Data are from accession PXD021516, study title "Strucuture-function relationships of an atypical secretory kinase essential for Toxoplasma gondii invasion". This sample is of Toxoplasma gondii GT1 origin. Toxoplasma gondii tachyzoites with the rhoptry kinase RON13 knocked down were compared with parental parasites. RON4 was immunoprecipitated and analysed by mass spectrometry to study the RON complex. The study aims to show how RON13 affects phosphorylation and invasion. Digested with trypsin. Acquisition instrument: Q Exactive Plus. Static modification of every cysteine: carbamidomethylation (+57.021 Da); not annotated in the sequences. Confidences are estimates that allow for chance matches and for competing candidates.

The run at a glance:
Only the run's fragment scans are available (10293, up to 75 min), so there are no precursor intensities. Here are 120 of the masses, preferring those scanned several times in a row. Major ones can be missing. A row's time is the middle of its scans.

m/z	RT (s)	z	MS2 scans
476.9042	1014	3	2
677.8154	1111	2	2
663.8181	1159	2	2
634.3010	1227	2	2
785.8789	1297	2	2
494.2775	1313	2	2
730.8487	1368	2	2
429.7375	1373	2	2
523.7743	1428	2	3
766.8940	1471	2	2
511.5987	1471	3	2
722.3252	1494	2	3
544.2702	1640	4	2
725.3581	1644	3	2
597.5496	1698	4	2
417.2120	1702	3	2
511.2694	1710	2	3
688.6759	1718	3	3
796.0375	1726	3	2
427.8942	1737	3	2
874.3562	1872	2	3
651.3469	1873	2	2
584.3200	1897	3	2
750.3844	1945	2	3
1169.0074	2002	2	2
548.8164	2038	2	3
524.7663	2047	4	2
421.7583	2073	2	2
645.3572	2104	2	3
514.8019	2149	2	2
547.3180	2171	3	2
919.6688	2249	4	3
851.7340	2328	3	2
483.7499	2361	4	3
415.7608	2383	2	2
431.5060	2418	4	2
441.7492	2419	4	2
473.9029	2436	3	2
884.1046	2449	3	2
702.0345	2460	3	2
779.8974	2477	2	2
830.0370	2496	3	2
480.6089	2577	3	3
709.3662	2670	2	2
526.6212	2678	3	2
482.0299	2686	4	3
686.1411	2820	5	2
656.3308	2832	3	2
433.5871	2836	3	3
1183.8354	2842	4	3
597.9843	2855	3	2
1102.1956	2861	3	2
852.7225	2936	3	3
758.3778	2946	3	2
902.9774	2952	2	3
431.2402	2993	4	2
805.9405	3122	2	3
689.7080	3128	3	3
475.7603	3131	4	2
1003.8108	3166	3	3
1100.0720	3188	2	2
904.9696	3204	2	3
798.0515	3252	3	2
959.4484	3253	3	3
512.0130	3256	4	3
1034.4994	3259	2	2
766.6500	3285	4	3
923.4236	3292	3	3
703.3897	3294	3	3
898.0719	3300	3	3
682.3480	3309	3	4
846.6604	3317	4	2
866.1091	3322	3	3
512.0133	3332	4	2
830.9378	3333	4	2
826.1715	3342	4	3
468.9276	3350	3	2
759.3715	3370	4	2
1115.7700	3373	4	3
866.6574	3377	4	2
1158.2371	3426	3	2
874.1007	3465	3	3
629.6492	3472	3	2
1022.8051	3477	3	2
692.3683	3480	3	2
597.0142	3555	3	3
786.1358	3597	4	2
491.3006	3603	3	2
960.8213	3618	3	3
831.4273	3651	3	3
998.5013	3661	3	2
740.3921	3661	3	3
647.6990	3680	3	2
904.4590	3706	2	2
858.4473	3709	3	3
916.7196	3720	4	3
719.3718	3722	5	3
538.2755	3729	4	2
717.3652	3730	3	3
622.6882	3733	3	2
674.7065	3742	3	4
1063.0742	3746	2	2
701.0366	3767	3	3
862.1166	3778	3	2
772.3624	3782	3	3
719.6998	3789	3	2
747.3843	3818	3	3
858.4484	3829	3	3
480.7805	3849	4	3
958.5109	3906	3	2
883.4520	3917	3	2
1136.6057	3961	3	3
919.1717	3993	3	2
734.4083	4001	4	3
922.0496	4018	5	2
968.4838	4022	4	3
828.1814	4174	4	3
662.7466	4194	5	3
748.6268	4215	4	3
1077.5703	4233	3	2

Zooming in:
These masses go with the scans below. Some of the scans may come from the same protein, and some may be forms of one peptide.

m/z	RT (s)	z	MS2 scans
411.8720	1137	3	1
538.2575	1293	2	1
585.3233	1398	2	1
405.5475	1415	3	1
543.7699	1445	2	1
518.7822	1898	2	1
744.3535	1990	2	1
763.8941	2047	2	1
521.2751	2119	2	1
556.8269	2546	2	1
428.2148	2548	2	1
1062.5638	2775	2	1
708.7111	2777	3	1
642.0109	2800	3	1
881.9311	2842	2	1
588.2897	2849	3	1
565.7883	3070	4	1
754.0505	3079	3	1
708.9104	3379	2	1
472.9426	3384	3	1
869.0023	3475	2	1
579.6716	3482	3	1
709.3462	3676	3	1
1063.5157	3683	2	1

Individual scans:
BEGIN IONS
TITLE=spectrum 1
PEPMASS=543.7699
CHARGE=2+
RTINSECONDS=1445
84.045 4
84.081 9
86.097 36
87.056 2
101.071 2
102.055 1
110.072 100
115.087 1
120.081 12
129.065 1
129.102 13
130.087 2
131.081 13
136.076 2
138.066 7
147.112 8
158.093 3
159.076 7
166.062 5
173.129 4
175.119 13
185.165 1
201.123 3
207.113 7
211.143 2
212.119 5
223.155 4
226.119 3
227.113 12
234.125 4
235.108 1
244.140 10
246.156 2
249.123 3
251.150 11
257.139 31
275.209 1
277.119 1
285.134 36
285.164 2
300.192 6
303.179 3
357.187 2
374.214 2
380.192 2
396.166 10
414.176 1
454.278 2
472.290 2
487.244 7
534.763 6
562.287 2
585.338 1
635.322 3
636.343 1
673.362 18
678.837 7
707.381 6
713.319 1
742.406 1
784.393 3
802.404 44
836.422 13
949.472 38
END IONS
Ion assignments: 84.045: immonium E-H2O; 86.097: immonium L/I; 101.071: internal AG-CO; 102.055: immonium E; 110.072: immonium H; 120.081: immonium F; 129.065: internal AG; 158.093: y1-NH3; 175.119: y1; 246.156: y2; 249.123: internal FE-CO; 257.139: a2; 277.119: internal FE; 285.134: b2; 303.179: y3; 357.187: y4-NH3; 374.214: y4; 396.166: b3-H2O; 414.176: b3; 534.763: prec-H2O++; 673.362: y7; 713.319: b6; 784.393: y8-H2O; 802.404: y8; 949.472: y9
Best match: HFEEGLAGAR
How sure: firm, 99%
Source protein: Cell division protein CDC48CY (TGGT1_273090, A0A125YX44)
Likely co-fragmented peptide: LHEATFAAAR (2+), giving 251.150: b2; 380.192: b3; 636.343: y6; 707.381: y7; 836.422: y8

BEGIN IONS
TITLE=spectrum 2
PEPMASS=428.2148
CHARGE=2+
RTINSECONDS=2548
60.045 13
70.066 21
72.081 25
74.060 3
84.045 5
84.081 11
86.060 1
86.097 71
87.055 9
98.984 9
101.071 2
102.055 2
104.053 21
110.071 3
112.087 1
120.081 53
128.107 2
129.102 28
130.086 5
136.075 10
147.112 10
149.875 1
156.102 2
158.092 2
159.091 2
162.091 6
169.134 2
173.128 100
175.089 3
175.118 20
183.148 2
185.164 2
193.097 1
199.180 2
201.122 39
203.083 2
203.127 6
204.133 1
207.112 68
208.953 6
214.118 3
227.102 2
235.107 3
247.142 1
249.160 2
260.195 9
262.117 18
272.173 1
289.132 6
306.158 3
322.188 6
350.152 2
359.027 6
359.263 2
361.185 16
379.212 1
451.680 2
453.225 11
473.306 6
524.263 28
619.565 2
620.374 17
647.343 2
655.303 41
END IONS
Ion assignments: 60.045: a1; 86.097: immonium L/I; 104.053: immonium M; 112.087: immonium R-NH3; 120.081: immonium F; 158.092: y1-NH3; 173.128: a2; 175.089: internal MA-CO; 175.118: y1; 201.122: b2; 203.083: internal MA; 289.132: y2-NH3; 306.158: y2; 350.152: internal MAF; 453.225: y3; 524.263: y4; 655.303: y5
Best match: SLMAFMR
How sure: firm, 99%
Source protein: Rhoptry neck protein RON2 (TGGT1_300100, S7UGV9)

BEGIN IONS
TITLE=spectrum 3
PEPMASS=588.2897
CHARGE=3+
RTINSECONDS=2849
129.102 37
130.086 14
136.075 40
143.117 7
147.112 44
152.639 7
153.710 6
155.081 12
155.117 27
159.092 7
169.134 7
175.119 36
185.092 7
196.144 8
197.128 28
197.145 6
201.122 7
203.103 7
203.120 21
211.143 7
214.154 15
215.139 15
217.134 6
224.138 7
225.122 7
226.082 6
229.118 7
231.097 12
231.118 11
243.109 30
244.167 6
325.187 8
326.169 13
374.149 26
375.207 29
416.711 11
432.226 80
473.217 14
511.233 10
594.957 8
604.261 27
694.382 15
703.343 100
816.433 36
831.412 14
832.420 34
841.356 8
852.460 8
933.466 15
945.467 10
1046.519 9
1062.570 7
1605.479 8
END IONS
Ion assignments: 129.102: y1-H2O; 130.086: y1-NH3; 147.112: y1; 155.081: internal GP; 197.128: internal LT-H2O; 201.122: internal ID-CO; 203.103: internal TE-CO; 203.120: a2; 215.139: internal LT; 229.118: internal ID; 231.097: internal TE; 231.118: b2; 243.109: internal NQ; 374.149: internal MNQ; 375.207: y3; 432.226: y4; 473.217: b4; 604.261: b5; 703.343: y7; 816.433: y8; 945.467: y9; 1046.519: y10
Best match: VMNQMLTEIDGVGPMK
How sure: firm, 99%
Source protein: Cell division protein CDC48CY (TGGT1_273090, A0A125YX44)

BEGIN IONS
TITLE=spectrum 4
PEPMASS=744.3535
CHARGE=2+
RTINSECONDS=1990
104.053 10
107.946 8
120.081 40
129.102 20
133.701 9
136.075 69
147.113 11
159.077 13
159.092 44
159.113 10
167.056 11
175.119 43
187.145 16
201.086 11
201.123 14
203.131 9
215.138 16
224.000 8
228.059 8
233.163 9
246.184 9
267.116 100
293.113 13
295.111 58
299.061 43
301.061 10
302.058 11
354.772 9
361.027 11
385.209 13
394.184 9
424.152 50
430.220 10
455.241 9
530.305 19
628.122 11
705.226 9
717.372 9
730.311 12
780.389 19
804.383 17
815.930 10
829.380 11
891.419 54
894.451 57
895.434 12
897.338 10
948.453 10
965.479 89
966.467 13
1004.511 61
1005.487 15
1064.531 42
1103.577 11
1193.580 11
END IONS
Ion assignments: 104.053: immonium M; 136.075: immonium Y; 175.119: y1; 267.116: a2; 293.113: internal YE; 295.111: b2; 424.152: b3; 530.305: y4; 780.389: y6; 894.451: y7; 948.453: y8-NH3; 965.479: y8; 1064.531: y9; 1193.580: y10
Best match: MYEVANSYVQQR
How sure: firm, 99%
Source protein: Rhoptry neck protein RON2 (TGGT1_300100, S7UGV9)

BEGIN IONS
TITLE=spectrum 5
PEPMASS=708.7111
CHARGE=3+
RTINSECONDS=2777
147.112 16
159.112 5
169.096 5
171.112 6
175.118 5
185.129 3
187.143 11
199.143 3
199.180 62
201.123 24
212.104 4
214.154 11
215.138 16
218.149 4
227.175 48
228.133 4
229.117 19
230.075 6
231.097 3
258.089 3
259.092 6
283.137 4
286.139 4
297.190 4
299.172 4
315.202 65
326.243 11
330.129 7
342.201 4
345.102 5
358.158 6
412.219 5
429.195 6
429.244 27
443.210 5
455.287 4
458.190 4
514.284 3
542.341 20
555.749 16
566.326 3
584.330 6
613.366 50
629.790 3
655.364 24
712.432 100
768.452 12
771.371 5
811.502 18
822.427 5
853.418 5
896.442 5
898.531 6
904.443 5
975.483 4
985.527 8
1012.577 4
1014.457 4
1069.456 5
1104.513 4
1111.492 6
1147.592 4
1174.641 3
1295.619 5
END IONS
Ion assignments: 147.112: y1; 169.096: internal PA; 171.112: internal VA; 185.129: internal AI; 199.143: internal VV; 199.180: a2; 201.123: y2-NH3; 212.104: internal NP; 218.149: y2; 227.175: b2; 228.133: internal IN; 229.117: internal VE; 230.075: internal ND; 231.097: internal EE-CO; 259.092: internal EE; 283.137: internal NPA; 297.190: y3-H2O; 299.172: internal AIN; 315.202: y3; 326.243: b3; 330.129: internal EEA; 342.201: internal IVE; 345.102: internal NDD; 358.158: internal VEE; 412.219: y4-NH3; 429.195: internal VEEA; 429.244: y4; 443.210: internal EEAI; 455.287: b4; 458.190: internal INDD; 584.330: b5; 613.366: y6; 655.364: b6; 712.432: y7; 768.452: b7; 811.502: y8; 898.531: y9; 1012.577: y10; 1295.619: b12-H2O
Best match: LIVEEAINDDNSVVALNPAK
How sure: firm, 99%
Source protein: Cell division protein CDC48CY (TGGT1_273090, A0A125YX44)

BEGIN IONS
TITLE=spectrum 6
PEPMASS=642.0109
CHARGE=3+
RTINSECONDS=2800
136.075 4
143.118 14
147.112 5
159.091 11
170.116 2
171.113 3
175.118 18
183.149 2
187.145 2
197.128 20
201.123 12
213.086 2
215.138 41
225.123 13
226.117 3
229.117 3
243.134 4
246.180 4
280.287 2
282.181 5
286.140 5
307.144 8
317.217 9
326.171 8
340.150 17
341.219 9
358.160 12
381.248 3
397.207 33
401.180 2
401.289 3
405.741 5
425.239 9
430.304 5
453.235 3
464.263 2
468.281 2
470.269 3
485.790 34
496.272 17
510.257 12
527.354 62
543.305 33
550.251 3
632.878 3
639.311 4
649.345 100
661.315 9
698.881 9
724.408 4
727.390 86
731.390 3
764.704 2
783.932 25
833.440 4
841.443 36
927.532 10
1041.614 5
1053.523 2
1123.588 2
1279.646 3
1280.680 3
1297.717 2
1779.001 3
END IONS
Ion assignments: 143.118: internal IG-CO; 171.113: internal IG; 175.118: y1; 197.128: internal VP; 201.123: internal ID-CO; 213.086: internal PD; 215.138: a2; 225.123: b2-H2O; 229.117: internal ID; 243.134: b2; 286.140: internal DIG; 340.150: b3-H2O; 358.160: b3; 401.289: y3; 453.235: b4-H2O; 485.790: y8++; 510.257: b5-H2O; 543.305: y9++; 649.345: y11++; 698.881: y12++; 727.390: y13++; 783.932: y14++; 841.443: y15++
Best match: EIDIGVPDDNGRLEILR
How sure: firm, 99%
Source protein: Cell division protein CDC48CY (TGGT1_273090, A0A125YX44)

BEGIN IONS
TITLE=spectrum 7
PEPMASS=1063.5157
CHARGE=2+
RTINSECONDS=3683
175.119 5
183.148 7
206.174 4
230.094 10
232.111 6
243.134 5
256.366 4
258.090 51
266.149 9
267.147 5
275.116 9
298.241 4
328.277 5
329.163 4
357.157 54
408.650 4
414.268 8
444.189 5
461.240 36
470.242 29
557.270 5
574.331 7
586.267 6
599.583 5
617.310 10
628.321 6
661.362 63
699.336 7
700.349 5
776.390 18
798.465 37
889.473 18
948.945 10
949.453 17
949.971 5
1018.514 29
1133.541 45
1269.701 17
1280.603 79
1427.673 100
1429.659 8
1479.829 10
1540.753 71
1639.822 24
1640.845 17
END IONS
Ion assignments: 175.119: y1; 230.094: internal PC-CO; 243.134: internal EL; 258.090: internal PC; 357.157: internal PCV; 444.189: internal SPCV; 461.240: y4; 470.242: internal PCVL; 574.331: y5; 586.267: b6; 617.310: internal PCVLF; 661.362: y6; 699.336: b7; 776.390: y7; 889.473: y8; 948.945: y16++; 949.453: y16++ isotope; 1018.514: y9; 1133.541: y10; 1280.603: y11; 1427.673: y12; 1540.753: y13; 1639.822: y14
Best match: AASPCVLFFDELDSIGTQR
How sure: firm, 99%
Source protein: Cell division protein CDC48CY (TGGT1_273090, A0A125YX44)

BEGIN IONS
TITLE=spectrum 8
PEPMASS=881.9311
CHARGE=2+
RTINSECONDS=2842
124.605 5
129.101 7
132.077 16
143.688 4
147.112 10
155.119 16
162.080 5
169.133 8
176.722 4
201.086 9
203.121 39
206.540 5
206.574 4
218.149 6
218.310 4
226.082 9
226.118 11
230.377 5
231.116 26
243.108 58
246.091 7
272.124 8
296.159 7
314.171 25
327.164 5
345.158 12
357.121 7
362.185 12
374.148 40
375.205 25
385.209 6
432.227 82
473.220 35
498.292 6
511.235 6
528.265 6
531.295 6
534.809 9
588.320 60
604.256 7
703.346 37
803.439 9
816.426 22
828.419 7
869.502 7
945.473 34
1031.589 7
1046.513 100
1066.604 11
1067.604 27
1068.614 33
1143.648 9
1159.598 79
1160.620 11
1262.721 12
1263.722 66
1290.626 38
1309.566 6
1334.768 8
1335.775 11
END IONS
Same neutral mass as scan 3, at another charge and at about the same time. Shared peaks include that scan's b5, y1, y3, y4, y7, y8, y9 and y10.
Ion assignments: 129.101: y1-H2O; 147.112: y1; 203.121: a2; 231.116: b2; 243.108: internal NQ; 246.091: internal MN; 272.124: internal DGV; 345.158: b3; 374.148: internal MNQ; 375.205: y3; 385.209: internal IDGV; 432.227: y4; 473.220: b4; 531.295: y5; 588.320: y6; 604.256: b5; 703.346: y7; 816.426: y8; 945.473: y9; 1046.513: y10; 1159.598: y11
Best match: VMNQMLTEIDGVGPMK
How sure: firm, 99%
Source protein: Cell division protein CDC48CY (TGGT1_273090, A0A125YX44)
Likely co-fragmented peptide: EALLAPVPTGAVAGPLAGR (2+), giving 201.086: b2; 314.171: b3; 498.292: b5; 1066.604: y12; 1262.721: y14

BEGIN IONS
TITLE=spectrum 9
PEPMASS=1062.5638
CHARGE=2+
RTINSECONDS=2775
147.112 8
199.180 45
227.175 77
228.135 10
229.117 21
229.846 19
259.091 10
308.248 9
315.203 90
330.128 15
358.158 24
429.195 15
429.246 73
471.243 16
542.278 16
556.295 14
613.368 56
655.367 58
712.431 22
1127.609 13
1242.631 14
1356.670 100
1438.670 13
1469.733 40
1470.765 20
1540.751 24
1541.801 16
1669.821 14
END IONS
Same neutral mass as scan 5, in a different charge state and at about the same time. Shared peaks include that scan's b2, b6, y1, y3, y4, y6 and y7.
Ion assignments: 147.112: y1; 199.180: a2; 227.175: b2; 228.135: internal IN; 229.117: internal VE; 259.091: internal EE; 315.203: y3; 330.128: internal EEA; 358.158: internal VEE; 429.195: internal VEEA; 429.246: y4; 471.243: internal IVEE; 613.368: y6; 655.367: b6; 712.431: y7; 1127.609: y11; 1242.631: y12; 1356.670: y13; 1469.733: y14; 1669.821: y16
Best match: LIVEEAINDDNSVVALNPAK
How sure: firm, 99%
Source protein: Cell division protein CDC48CY (TGGT1_273090, A0A125YX44)

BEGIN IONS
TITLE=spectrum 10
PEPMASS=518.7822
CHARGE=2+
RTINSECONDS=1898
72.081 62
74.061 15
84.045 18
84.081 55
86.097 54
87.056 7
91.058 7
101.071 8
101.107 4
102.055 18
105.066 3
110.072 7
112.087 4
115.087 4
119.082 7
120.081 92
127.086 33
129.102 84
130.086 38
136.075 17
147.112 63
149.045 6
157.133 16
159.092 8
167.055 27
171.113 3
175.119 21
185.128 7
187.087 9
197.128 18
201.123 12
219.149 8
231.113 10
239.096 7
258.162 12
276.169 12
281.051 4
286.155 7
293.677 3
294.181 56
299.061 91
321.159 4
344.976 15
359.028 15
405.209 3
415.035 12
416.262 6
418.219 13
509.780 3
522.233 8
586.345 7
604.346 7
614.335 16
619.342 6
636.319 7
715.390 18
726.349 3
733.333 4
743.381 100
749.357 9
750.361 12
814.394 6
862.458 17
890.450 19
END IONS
Ion assignments: 72.081: immonium V; 84.045: immonium E-H2O; 84.081: immonium K-NH3; 87.056: a2; 101.107: immonium K; 102.055: immonium E; 112.087: immonium R-NH3; 120.081: immonium F; 129.102: y1-H2O; 130.086: y1-NH3; 147.112: y1; 276.169: y2-H2O; 294.181: y2; 405.209: y3-H2O; 418.219: b4; 509.780: prec-H2O++; 586.345: a6; 614.335: b6; 619.342: y5; 715.390: a7; 726.349: b7-NH3; 743.381: b7; 862.458: a8; 890.450: b8
Best match: GGFRPVEFK
How sure: firm, 98%
Source protein: Cell division protein CDC48CY (TGGT1_273090, A0A125YX44)

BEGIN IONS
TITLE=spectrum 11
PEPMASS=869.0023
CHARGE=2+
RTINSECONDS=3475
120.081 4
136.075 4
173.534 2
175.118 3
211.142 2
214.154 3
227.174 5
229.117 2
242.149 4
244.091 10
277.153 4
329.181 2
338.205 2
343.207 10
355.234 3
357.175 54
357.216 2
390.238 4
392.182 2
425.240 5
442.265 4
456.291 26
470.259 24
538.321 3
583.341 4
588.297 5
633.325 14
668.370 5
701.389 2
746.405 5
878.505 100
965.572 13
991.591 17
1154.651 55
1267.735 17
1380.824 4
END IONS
Ion assignments: 136.075: immonium Y; 175.118: y1; 211.142: internal IP; 214.154: internal QL-CO; 227.174: internal LI; 229.117: b2; 242.149: internal QL; 244.091: internal DQ; 277.153: internal IY; 329.181: a3; 343.207: y3; 355.234: internal QLI; 357.175: b3; 390.238: internal LIY; 442.265: a4; 456.291: y4; 470.259: b4; 583.341: b5; 668.370: y6; 746.405: b6; 878.505: y8; 991.591: y9; 1154.651: y10; 1267.735: y11; 1380.824: y12
Best match: LDQLIYIPLPDLPAR
How sure: firm, 99%
Source protein: Cell division protein CDC48CY (TGGT1_273090, A0A125YX44)

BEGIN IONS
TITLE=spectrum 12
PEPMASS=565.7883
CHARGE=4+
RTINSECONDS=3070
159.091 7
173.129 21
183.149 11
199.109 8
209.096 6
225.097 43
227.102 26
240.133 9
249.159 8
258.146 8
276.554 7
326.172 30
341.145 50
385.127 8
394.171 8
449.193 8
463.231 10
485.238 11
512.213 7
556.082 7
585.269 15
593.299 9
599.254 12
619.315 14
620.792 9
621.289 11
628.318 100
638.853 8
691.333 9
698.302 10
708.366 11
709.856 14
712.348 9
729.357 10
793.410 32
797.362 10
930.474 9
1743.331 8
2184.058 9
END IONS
Ion assignments: 258.146: y2-H2O; 326.172: internal PID; 463.231: internal PIDH; 485.238: b4; 599.254: b5-NH3; 619.315: y10-H2O++; 628.318: y10++; 709.856: y11++; 729.357: b6; 793.410: y6; 930.474: y7
Best match: NLQEMILYPIDHPEKYEK
How sure: good, 90%
Source protein: Cell division protein CDC48CY (TGGT1_273090, A0A125YX44)

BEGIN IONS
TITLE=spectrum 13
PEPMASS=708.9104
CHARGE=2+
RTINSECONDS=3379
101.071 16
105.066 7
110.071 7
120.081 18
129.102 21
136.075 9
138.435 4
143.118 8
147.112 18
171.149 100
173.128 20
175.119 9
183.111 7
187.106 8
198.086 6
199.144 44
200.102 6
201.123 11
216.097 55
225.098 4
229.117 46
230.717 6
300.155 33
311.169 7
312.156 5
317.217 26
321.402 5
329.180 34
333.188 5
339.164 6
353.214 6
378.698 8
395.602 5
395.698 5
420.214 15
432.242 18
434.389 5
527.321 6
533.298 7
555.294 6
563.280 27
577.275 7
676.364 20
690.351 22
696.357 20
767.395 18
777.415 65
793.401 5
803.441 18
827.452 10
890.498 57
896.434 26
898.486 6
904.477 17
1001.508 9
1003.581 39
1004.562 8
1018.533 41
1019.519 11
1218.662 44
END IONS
Ion assignments: 101.071: immonium Q; 129.102: y1-H2O; 147.112: y1; 171.149: a2; 187.106: internal VS; 198.086: internal SQ-H2O; 199.144: b2; 216.097: internal SQ; 311.169: internal SQL-H2O; 317.217: y3; 329.180: internal SQL; 432.242: y4; 527.321: b5; 563.280: y5; 676.364: y6; 777.415: y7; 890.498: y8; 1003.581: y9; 1218.662: y11
Best match: VVSQLLTLMDGLK
How sure: firm, 99%
Source protein: Cell division protein CDC48CY (TGGT1_273090, A0A125YX44)

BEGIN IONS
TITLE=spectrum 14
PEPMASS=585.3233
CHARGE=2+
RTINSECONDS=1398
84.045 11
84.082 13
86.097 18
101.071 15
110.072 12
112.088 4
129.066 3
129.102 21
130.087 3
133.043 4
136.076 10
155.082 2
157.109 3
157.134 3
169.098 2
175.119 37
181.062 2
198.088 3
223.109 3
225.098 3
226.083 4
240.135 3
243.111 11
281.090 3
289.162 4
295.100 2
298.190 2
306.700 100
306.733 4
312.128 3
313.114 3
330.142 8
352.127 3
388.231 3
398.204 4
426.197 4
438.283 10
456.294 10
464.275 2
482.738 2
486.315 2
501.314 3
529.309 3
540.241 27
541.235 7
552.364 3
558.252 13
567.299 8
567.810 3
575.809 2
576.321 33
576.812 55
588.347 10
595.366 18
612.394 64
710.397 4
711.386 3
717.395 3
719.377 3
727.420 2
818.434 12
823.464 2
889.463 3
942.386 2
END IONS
Ion assignments: 84.045: immonium Q-NH3; 86.097: immonium L/I; 101.071: a1; 112.088: immonium R-NH3; 157.109: y1-H2O; 169.098: internal PA; 175.119: y1; 225.098: b2-H2O; 226.083: b2-NH3; 243.111: b2; 298.190: y5-NH3++; 306.700: y5++; 312.128: b3-H2O; 313.114: b3-NH3; 330.142: b3; 426.197: b4-NH3; 438.283: internal PALR; 464.275: y8++; 540.241: b5-H2O; 558.252: b5; 576.321: prec-H2O++; 576.812: prec-NH3++; 595.366: y5-NH3; 612.394: y5; 710.397: y6-NH3; 727.420: y6
Best match: QNSIDPALRR
How sure: firm, 99%
Source protein: Cell division protein CDC48CY (TGGT1_273090, A0A125YX44)

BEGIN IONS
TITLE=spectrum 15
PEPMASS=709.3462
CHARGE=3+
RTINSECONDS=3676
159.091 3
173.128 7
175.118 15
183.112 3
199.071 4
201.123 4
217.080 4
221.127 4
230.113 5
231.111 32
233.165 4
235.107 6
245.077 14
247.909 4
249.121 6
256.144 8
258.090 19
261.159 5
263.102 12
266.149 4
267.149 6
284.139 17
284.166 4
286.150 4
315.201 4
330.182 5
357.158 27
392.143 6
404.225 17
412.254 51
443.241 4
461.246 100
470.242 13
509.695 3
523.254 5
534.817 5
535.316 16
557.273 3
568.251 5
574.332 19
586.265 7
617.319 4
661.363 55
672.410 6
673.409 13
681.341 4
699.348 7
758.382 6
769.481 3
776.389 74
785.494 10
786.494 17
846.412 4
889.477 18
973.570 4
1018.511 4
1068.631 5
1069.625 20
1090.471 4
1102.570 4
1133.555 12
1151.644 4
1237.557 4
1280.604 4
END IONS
Same neutral mass as scan 7, at another charge and at about the same time. The peaks in common include that scan's y4, y5, y6, y7, y8, y9, y10 and y11.
Ion assignments: 173.128: internal SI-CO; 175.118: y1; 183.112: internal SI-H2O; 201.123: internal SI; 217.080: internal DE-CO; 230.113: b3; 233.165: internal LF-CO; 235.107: internal FD-CO; 245.077: internal DE; 258.090: internal PC; 261.159: internal LF; 263.102: internal FD; 286.150: y2-NH3; 357.158: internal PCV; 392.143: internal FDE; 404.225: y3; 443.241: y4-H2O; 461.246: y4; 470.242: internal PCVL; 523.254: internal LFFD; 568.251: b6-H2O; 574.332: y5; 586.265: b6; 661.363: y6; 681.341: b7-H2O; 699.348: b7; 758.382: y7-H2O; 776.389: y7; 846.412: b8; 889.477: y8; 1018.511: y9; 1133.555: y10; 1237.557: b11; 1280.604: y11
Best match: AASPCVLFFDELDSIGTQR
How sure: firm, 99%
Source protein: Cell division protein CDC48CY (TGGT1_273090, A0A125YX44)
Likely co-fragmented peptide: FTVPWIFLPPAK (2+), giving 249.121: b2; 315.201: y3; 412.254: y4; 672.410: y6; 785.494: y7

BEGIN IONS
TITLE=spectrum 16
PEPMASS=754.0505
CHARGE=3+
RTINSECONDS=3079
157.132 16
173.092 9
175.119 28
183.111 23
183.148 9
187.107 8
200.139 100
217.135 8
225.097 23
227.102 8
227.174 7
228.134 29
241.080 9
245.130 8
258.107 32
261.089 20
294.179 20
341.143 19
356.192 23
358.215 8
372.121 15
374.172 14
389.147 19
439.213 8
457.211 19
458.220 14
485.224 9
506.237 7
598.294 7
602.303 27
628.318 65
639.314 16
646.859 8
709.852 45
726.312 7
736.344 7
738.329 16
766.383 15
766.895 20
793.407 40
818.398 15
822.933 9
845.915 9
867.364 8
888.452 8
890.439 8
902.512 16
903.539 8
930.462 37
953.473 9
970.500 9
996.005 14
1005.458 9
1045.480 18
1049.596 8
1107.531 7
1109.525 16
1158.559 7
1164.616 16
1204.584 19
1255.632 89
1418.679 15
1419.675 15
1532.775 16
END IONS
The same neutral mass as scan 12, in a different charge state and at about the same time. Shared peaks include scan 12's y6, y7, y10++ and y11++.
Ion assignments: 200.139: a2; 217.135: internal MI-CO; 227.102: internal PE; 227.174: internal IL; 228.134: b2; 245.130: internal MI; 258.107: internal QE; 261.089: internal EM; 356.192: b3; 358.215: internal MIL; 374.172: internal EMI; 389.147: internal QEM; 439.213: y3; 628.318: y10++; 709.852: y11++; 766.383: y12++; 793.407: y6; 822.933: y13++; 888.452: y14++; 930.462: y7; 1045.480: y8; 1158.559: y9; 1255.632: y10; 1418.679: y11; 1419.675: y11 isotope
Best match: NLQEMILYPIDHPEKYEK
How sure: firm, 99%
Source protein: Cell division protein CDC48CY (TGGT1_273090, A0A125YX44)

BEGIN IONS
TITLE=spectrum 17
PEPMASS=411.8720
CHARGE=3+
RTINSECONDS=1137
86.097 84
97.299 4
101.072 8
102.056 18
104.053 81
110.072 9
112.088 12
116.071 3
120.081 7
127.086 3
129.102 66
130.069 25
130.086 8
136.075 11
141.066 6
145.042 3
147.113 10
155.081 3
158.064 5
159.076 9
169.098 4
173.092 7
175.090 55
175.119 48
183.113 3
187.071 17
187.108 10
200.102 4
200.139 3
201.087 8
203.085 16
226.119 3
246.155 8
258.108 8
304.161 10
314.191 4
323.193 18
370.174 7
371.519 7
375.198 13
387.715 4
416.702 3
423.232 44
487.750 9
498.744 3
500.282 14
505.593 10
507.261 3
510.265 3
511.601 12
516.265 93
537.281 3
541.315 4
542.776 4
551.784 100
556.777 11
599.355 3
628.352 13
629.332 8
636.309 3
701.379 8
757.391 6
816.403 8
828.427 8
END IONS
Ion assignments: 86.097: immonium L/I; 102.056: immonium E; 104.053: immonium M; 112.088: immonium R-NH3; 159.076: internal GE-CO; 173.092: internal EA-CO; 175.090: a2; 175.119: y1; 187.071: internal GE; 201.087: internal EA; 203.085: b2; 258.108: internal AGE; 314.191: y2-NH3; 323.193: y5++; 387.715: y6++; 423.232: y7++; 487.750: y8++; 507.261: y9-H2O++; 516.265: y9++; 542.776: y10-H2O++; 551.784: y10++; 628.352: y5-NH3; 757.391: y6-NH3; 828.427: y7-NH3
Best match: MAGEAESNLRR
How sure: firm, 99%
Source protein: Cell division protein CDC48CY (TGGT1_273090, A0A125YX44)

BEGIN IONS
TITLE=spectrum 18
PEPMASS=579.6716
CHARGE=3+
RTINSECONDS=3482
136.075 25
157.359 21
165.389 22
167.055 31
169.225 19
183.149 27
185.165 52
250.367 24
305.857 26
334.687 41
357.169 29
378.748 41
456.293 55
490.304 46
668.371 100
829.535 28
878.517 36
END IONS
The same neutral mass as scan 11, at another charge and at about the same time. Shared peaks include scan 11's y4, y6 and y8.
Ion assignments: 136.075: immonium Y; 334.687: y6++; 456.293: y4; 668.371: y6; 878.517: y8
Best match: LDQLIYIPLPDLPAR
How sure: tentative, 60%
Source protein: Cell division protein CDC48CY (TGGT1_273090, A0A125YX44), if the peptide is right

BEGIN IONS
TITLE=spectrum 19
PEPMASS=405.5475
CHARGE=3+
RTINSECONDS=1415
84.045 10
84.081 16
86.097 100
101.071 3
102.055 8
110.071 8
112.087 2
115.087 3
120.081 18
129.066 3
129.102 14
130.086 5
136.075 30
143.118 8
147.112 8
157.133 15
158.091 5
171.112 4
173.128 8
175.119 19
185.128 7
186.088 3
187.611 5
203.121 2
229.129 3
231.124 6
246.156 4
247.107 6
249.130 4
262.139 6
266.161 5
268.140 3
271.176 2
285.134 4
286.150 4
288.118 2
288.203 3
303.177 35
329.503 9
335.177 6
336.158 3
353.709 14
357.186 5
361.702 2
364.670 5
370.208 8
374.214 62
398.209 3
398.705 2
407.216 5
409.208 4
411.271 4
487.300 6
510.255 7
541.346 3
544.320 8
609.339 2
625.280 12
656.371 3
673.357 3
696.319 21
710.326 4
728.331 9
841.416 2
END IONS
Against scan 1, the neutral mass is about 128.10 Da heavier. Shared peaks include scan 1's y1, y2, y3, y4 and y7. Moved by the same mass: that scan's b6 to 841.416 (b7 here).
Ion assignments: 84.045: immonium E-H2O; 84.081: immonium K-NH3; 86.097: immonium L/I; 101.071: internal AG-CO; 102.055: immonium E; 110.071: immonium H; 112.087: immonium R-NH3; 120.081: immonium F; 129.066: internal AG; 143.118: internal GL-CO; 157.133: internal LA-CO; 158.091: y1-NH3; 171.112: internal GL; 175.119: y1; 185.128: internal LA; 187.611: y4++; 229.129: y2-NH3; 246.156: y2; 266.161: b2; 268.140: y8+++; 285.134: internal HF; 286.150: y3-NH3; 303.177: y3; 336.158: b5++; 357.186: y4-NH3; 364.670: b6++; 374.214: y4; 487.300: y5; 544.320: y6; 673.357: y7; 710.326: b6-H2O; 728.331: b6; 841.416: b7
Best match: KHFEEGLAGAR
How sure: firm, 99%
Source protein: Cell division protein CDC48CY (TGGT1_273090, A0A125YX44)

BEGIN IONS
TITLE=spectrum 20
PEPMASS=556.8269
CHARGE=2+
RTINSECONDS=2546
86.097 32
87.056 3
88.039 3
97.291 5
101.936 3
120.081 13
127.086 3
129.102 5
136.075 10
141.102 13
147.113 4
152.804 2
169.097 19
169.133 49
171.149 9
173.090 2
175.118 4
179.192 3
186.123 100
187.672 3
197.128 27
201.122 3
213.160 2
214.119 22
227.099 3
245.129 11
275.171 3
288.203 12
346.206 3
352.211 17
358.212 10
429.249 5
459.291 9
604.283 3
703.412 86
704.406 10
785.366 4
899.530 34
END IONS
Ion assignments: 86.097: immonium L/I; 87.056: a1; 120.081: immonium F; 129.102: y1-H2O; 147.113: y1; 169.133: internal VP-CO; 186.123: a2; 197.128: internal VP; 214.119: b2; 245.129: internal PF; 275.171: y2; 346.206: y3; 352.211: y6++; 358.212: internal PFL; 429.249: internal PFLA; 459.291: y4; 703.412: y6; 899.530: y8
Best match: NVPVPFLAQK
How sure: firm, 99%
Source protein: Cell division protein CDC48CY (TGGT1_273090, A0A125YX44)

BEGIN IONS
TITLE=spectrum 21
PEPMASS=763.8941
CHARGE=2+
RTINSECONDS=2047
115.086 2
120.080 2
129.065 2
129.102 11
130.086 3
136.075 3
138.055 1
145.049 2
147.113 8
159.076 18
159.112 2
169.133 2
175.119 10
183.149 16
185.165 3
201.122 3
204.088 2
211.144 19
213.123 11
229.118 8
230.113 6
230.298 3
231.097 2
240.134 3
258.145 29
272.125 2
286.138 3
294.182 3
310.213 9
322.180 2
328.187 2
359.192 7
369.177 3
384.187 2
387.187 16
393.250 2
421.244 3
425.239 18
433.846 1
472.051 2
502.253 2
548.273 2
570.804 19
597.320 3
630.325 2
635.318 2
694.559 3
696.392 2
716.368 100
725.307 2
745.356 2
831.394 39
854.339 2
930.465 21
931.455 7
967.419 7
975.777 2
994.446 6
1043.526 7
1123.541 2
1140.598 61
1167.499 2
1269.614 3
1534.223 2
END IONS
Ion assignments: 159.076: b2; 175.119: y1; 183.149: internal PL-CO; 201.122: internal VE-CO; 211.144: internal PL; 229.118: internal VE; 240.134: b3-H2O; 258.145: b3; 286.138: internal GVE; 310.213: internal PLV; 328.187: internal LVD; 359.192: a4; 369.177: b4-H2O; 384.187: internal PATN; 387.187: b4; 425.239: internal PLVD; 548.273: y5; 570.804: y11++; 597.320: b6; 635.318: y12++; 696.392: b7; 716.368: y7; 831.394: y8; 930.465: y9; 1140.598: y11
Best match: TGVEPLVDPATNSAR
How sure: firm, 99%
Source protein: Rhoptry neck protein RON2 (TGGT1_300100, S7UGV9)

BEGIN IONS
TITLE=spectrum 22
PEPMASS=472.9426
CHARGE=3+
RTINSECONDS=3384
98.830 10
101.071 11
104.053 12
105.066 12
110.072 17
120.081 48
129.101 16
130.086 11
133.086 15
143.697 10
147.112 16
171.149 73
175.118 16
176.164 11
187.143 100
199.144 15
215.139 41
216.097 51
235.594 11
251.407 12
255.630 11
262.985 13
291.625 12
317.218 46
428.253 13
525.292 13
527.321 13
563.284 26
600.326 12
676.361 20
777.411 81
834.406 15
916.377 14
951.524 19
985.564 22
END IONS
The same neutral mass as scan 13, in a different charge state and at about the same time. Recurring here: scan 13's b2, b5, y1, y3, y5, y6 and y7.
Ion assignments: 101.071: immonium Q; 104.053: immonium M; 129.101: y1-H2O; 130.086: y1-NH3; 147.112: y1; 171.149: a2; 187.143: internal LT-CO; 199.144: b2; 215.139: internal LT; 216.097: internal SQ; 317.218: y3; 527.321: b5; 563.284: y5; 676.361: y6; 777.411: y7; 985.564: b9
Best match: VVSQLLTLMDGLK
How sure: firm, 99%
Source protein: Cell division protein CDC48CY (TGGT1_273090, A0A125YX44)

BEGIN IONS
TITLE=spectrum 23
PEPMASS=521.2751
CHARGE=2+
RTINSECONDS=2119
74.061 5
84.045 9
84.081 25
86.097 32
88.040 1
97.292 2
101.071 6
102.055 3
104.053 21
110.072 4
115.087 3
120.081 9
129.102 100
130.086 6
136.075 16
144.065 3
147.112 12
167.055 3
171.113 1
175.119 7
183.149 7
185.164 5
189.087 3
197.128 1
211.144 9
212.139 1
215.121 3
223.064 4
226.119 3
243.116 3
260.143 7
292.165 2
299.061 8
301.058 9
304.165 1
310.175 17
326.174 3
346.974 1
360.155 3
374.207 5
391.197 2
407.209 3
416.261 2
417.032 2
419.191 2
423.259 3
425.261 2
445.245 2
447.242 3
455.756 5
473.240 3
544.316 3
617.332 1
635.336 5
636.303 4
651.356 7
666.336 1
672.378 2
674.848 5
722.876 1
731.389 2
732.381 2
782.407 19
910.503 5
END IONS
Ion assignments: 84.081: immonium K-NH3; 86.097: immonium L/I; 88.040: immonium D; 104.053: immonium M; 120.081: immonium F; 129.102: y1-H2O; 130.086: y1-NH3; 136.075: immonium Y; 147.112: y1; 243.116: b2-NH3; 260.143: b2; 292.165: y2-H2O; 310.175: y2; 360.155: internal FDP; 374.207: internal PLY; 391.197: internal KFD; 407.209: b3; 423.259: y3; 447.242: y7-NH3++; 455.756: y7++; 473.240: internal FDPL; 617.332: y5-H2O; 635.336: y5; 732.381: b6; 782.407: y6; 910.503: y7
Best match: MKFDPLYK
How sure: firm, 99%
Source protein: Cell division protein CDC48CY (TGGT1_273090, A0A125YX44)

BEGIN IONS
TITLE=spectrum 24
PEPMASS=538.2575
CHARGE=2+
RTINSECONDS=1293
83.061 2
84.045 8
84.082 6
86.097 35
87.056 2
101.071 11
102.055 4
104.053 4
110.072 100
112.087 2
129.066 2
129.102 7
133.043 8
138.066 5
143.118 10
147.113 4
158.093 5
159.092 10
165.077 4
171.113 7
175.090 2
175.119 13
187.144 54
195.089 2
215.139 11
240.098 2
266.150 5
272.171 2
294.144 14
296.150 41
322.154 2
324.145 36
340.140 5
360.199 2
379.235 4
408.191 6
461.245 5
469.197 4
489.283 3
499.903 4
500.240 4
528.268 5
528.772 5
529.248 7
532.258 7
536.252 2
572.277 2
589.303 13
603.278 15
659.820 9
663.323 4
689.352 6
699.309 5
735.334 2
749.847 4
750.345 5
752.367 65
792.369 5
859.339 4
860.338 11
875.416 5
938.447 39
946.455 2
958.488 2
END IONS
Ion assignments: 84.045: immonium Q-NH3; 101.071: immonium Q; 110.072: immonium H; 112.087: immonium R-NH3; 129.066: internal GA; 158.093: y1-NH3; 159.092: immonium W; 175.119: y1; 296.150: a2; 324.145: b2; 360.199: y4; 461.245: y5; 469.197: b3-H2O; 529.248: prec-H2O++; 572.277: y6-NH3; 589.303: y6; 735.334: y7-NH3; 752.367: y7; 938.447: y8
Best match: HWYQTGGAR
How sure: firm, 99%
Source protein: Rhoptry neck protein RON2 (TGGT1_300100, S7UGV9)

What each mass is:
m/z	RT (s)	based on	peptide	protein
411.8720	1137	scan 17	MAGEAESNLRR	Cell division protein CDC48CY (A0A125YX44)
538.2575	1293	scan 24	HWYQTGGAR	Rhoptry neck protein RON2 (S7UGV9)
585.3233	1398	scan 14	QNSIDPALRR	Cell division protein CDC48CY (A0A125YX44)
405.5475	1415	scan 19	KHFEEGLAGAR	Cell division protein CDC48CY (A0A125YX44)
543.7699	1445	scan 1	HFEEGLAGAR	Cell division protein CDC48CY (A0A125YX44)
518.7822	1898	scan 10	GGFRPVEFK	Cell division protein CDC48CY (A0A125YX44)
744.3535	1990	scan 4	MYEVANSYVQQR	Rhoptry neck protein RON2 (S7UGV9)
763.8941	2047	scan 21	TGVEPLVDPATNSAR	Rhoptry neck protein RON2 (S7UGV9)
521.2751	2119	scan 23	MKFDPLYK	Cell division protein CDC48CY (A0A125YX44)
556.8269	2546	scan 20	NVPVPFLAQK	Cell division protein CDC48CY (A0A125YX44)
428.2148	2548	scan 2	SLMAFMR	Rhoptry neck protein RON2 (S7UGV9)
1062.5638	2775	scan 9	LIVEEAINDDNSVVALNPAK	Cell division protein CDC48CY (A0A125YX44)
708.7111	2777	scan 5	LIVEEAINDDNSVVALNPAK	Cell division protein CDC48CY (A0A125YX44)
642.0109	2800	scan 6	EIDIGVPDDNGRLEILR	Cell division protein CDC48CY (A0A125YX44)
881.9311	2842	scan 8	VMNQMLTEIDGVGPMK	Cell division protein CDC48CY (A0A125YX44)
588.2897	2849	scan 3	VMNQMLTEIDGVGPMK	Cell division protein CDC48CY (A0A125YX44)
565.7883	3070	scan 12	NLQEMILYPIDHPEKYEK	Cell division protein CDC48CY (A0A125YX44)
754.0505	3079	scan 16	NLQEMILYPIDHPEKYEK	Cell division protein CDC48CY (A0A125YX44)
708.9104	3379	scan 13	VVSQLLTLMDGLK	Cell division protein CDC48CY (A0A125YX44)
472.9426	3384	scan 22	VVSQLLTLMDGLK	Cell division protein CDC48CY (A0A125YX44)
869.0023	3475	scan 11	LDQLIYIPLPDLPAR	Cell division protein CDC48CY (A0A125YX44)
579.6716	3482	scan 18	LDQLIYIPLPDLPAR (uncertain)	Cell division protein CDC48CY (A0A125YX44), if the peptide is right
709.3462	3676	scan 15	AASPCVLFFDELDSIGTQR	Cell division protein CDC48CY (A0A125YX44)
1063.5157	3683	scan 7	AASPCVLFFDELDSIGTQR	Cell division protein CDC48CY (A0A125YX44)

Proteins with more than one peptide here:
- Scans 1, 3, 5, 6, 7, 8, 9, 10, 11, 12, 13, 14, 15, 16, 17, 19, 20, 22 and 23: 14 peptides of Cell division protein CDC48CY (TGGT1_273090, A0A125YX44). These scans cover residues 28-47, 158-166, 284-294, 330-342, 356-365, 372-388, 494-511, 574-592, 606-621, 645-659, 675-684, 741-751 and 767-774 of its 811 residues. Scan 18 may belong here too.
- Scans 2, 4, 21 and 24: 4 peptides of Rhoptry neck protein RON2 (TGGT1_300100, S7UGV9). These scans cover residues 222-233, 468-476, 517-531 and 749-755 of its 1479 residues.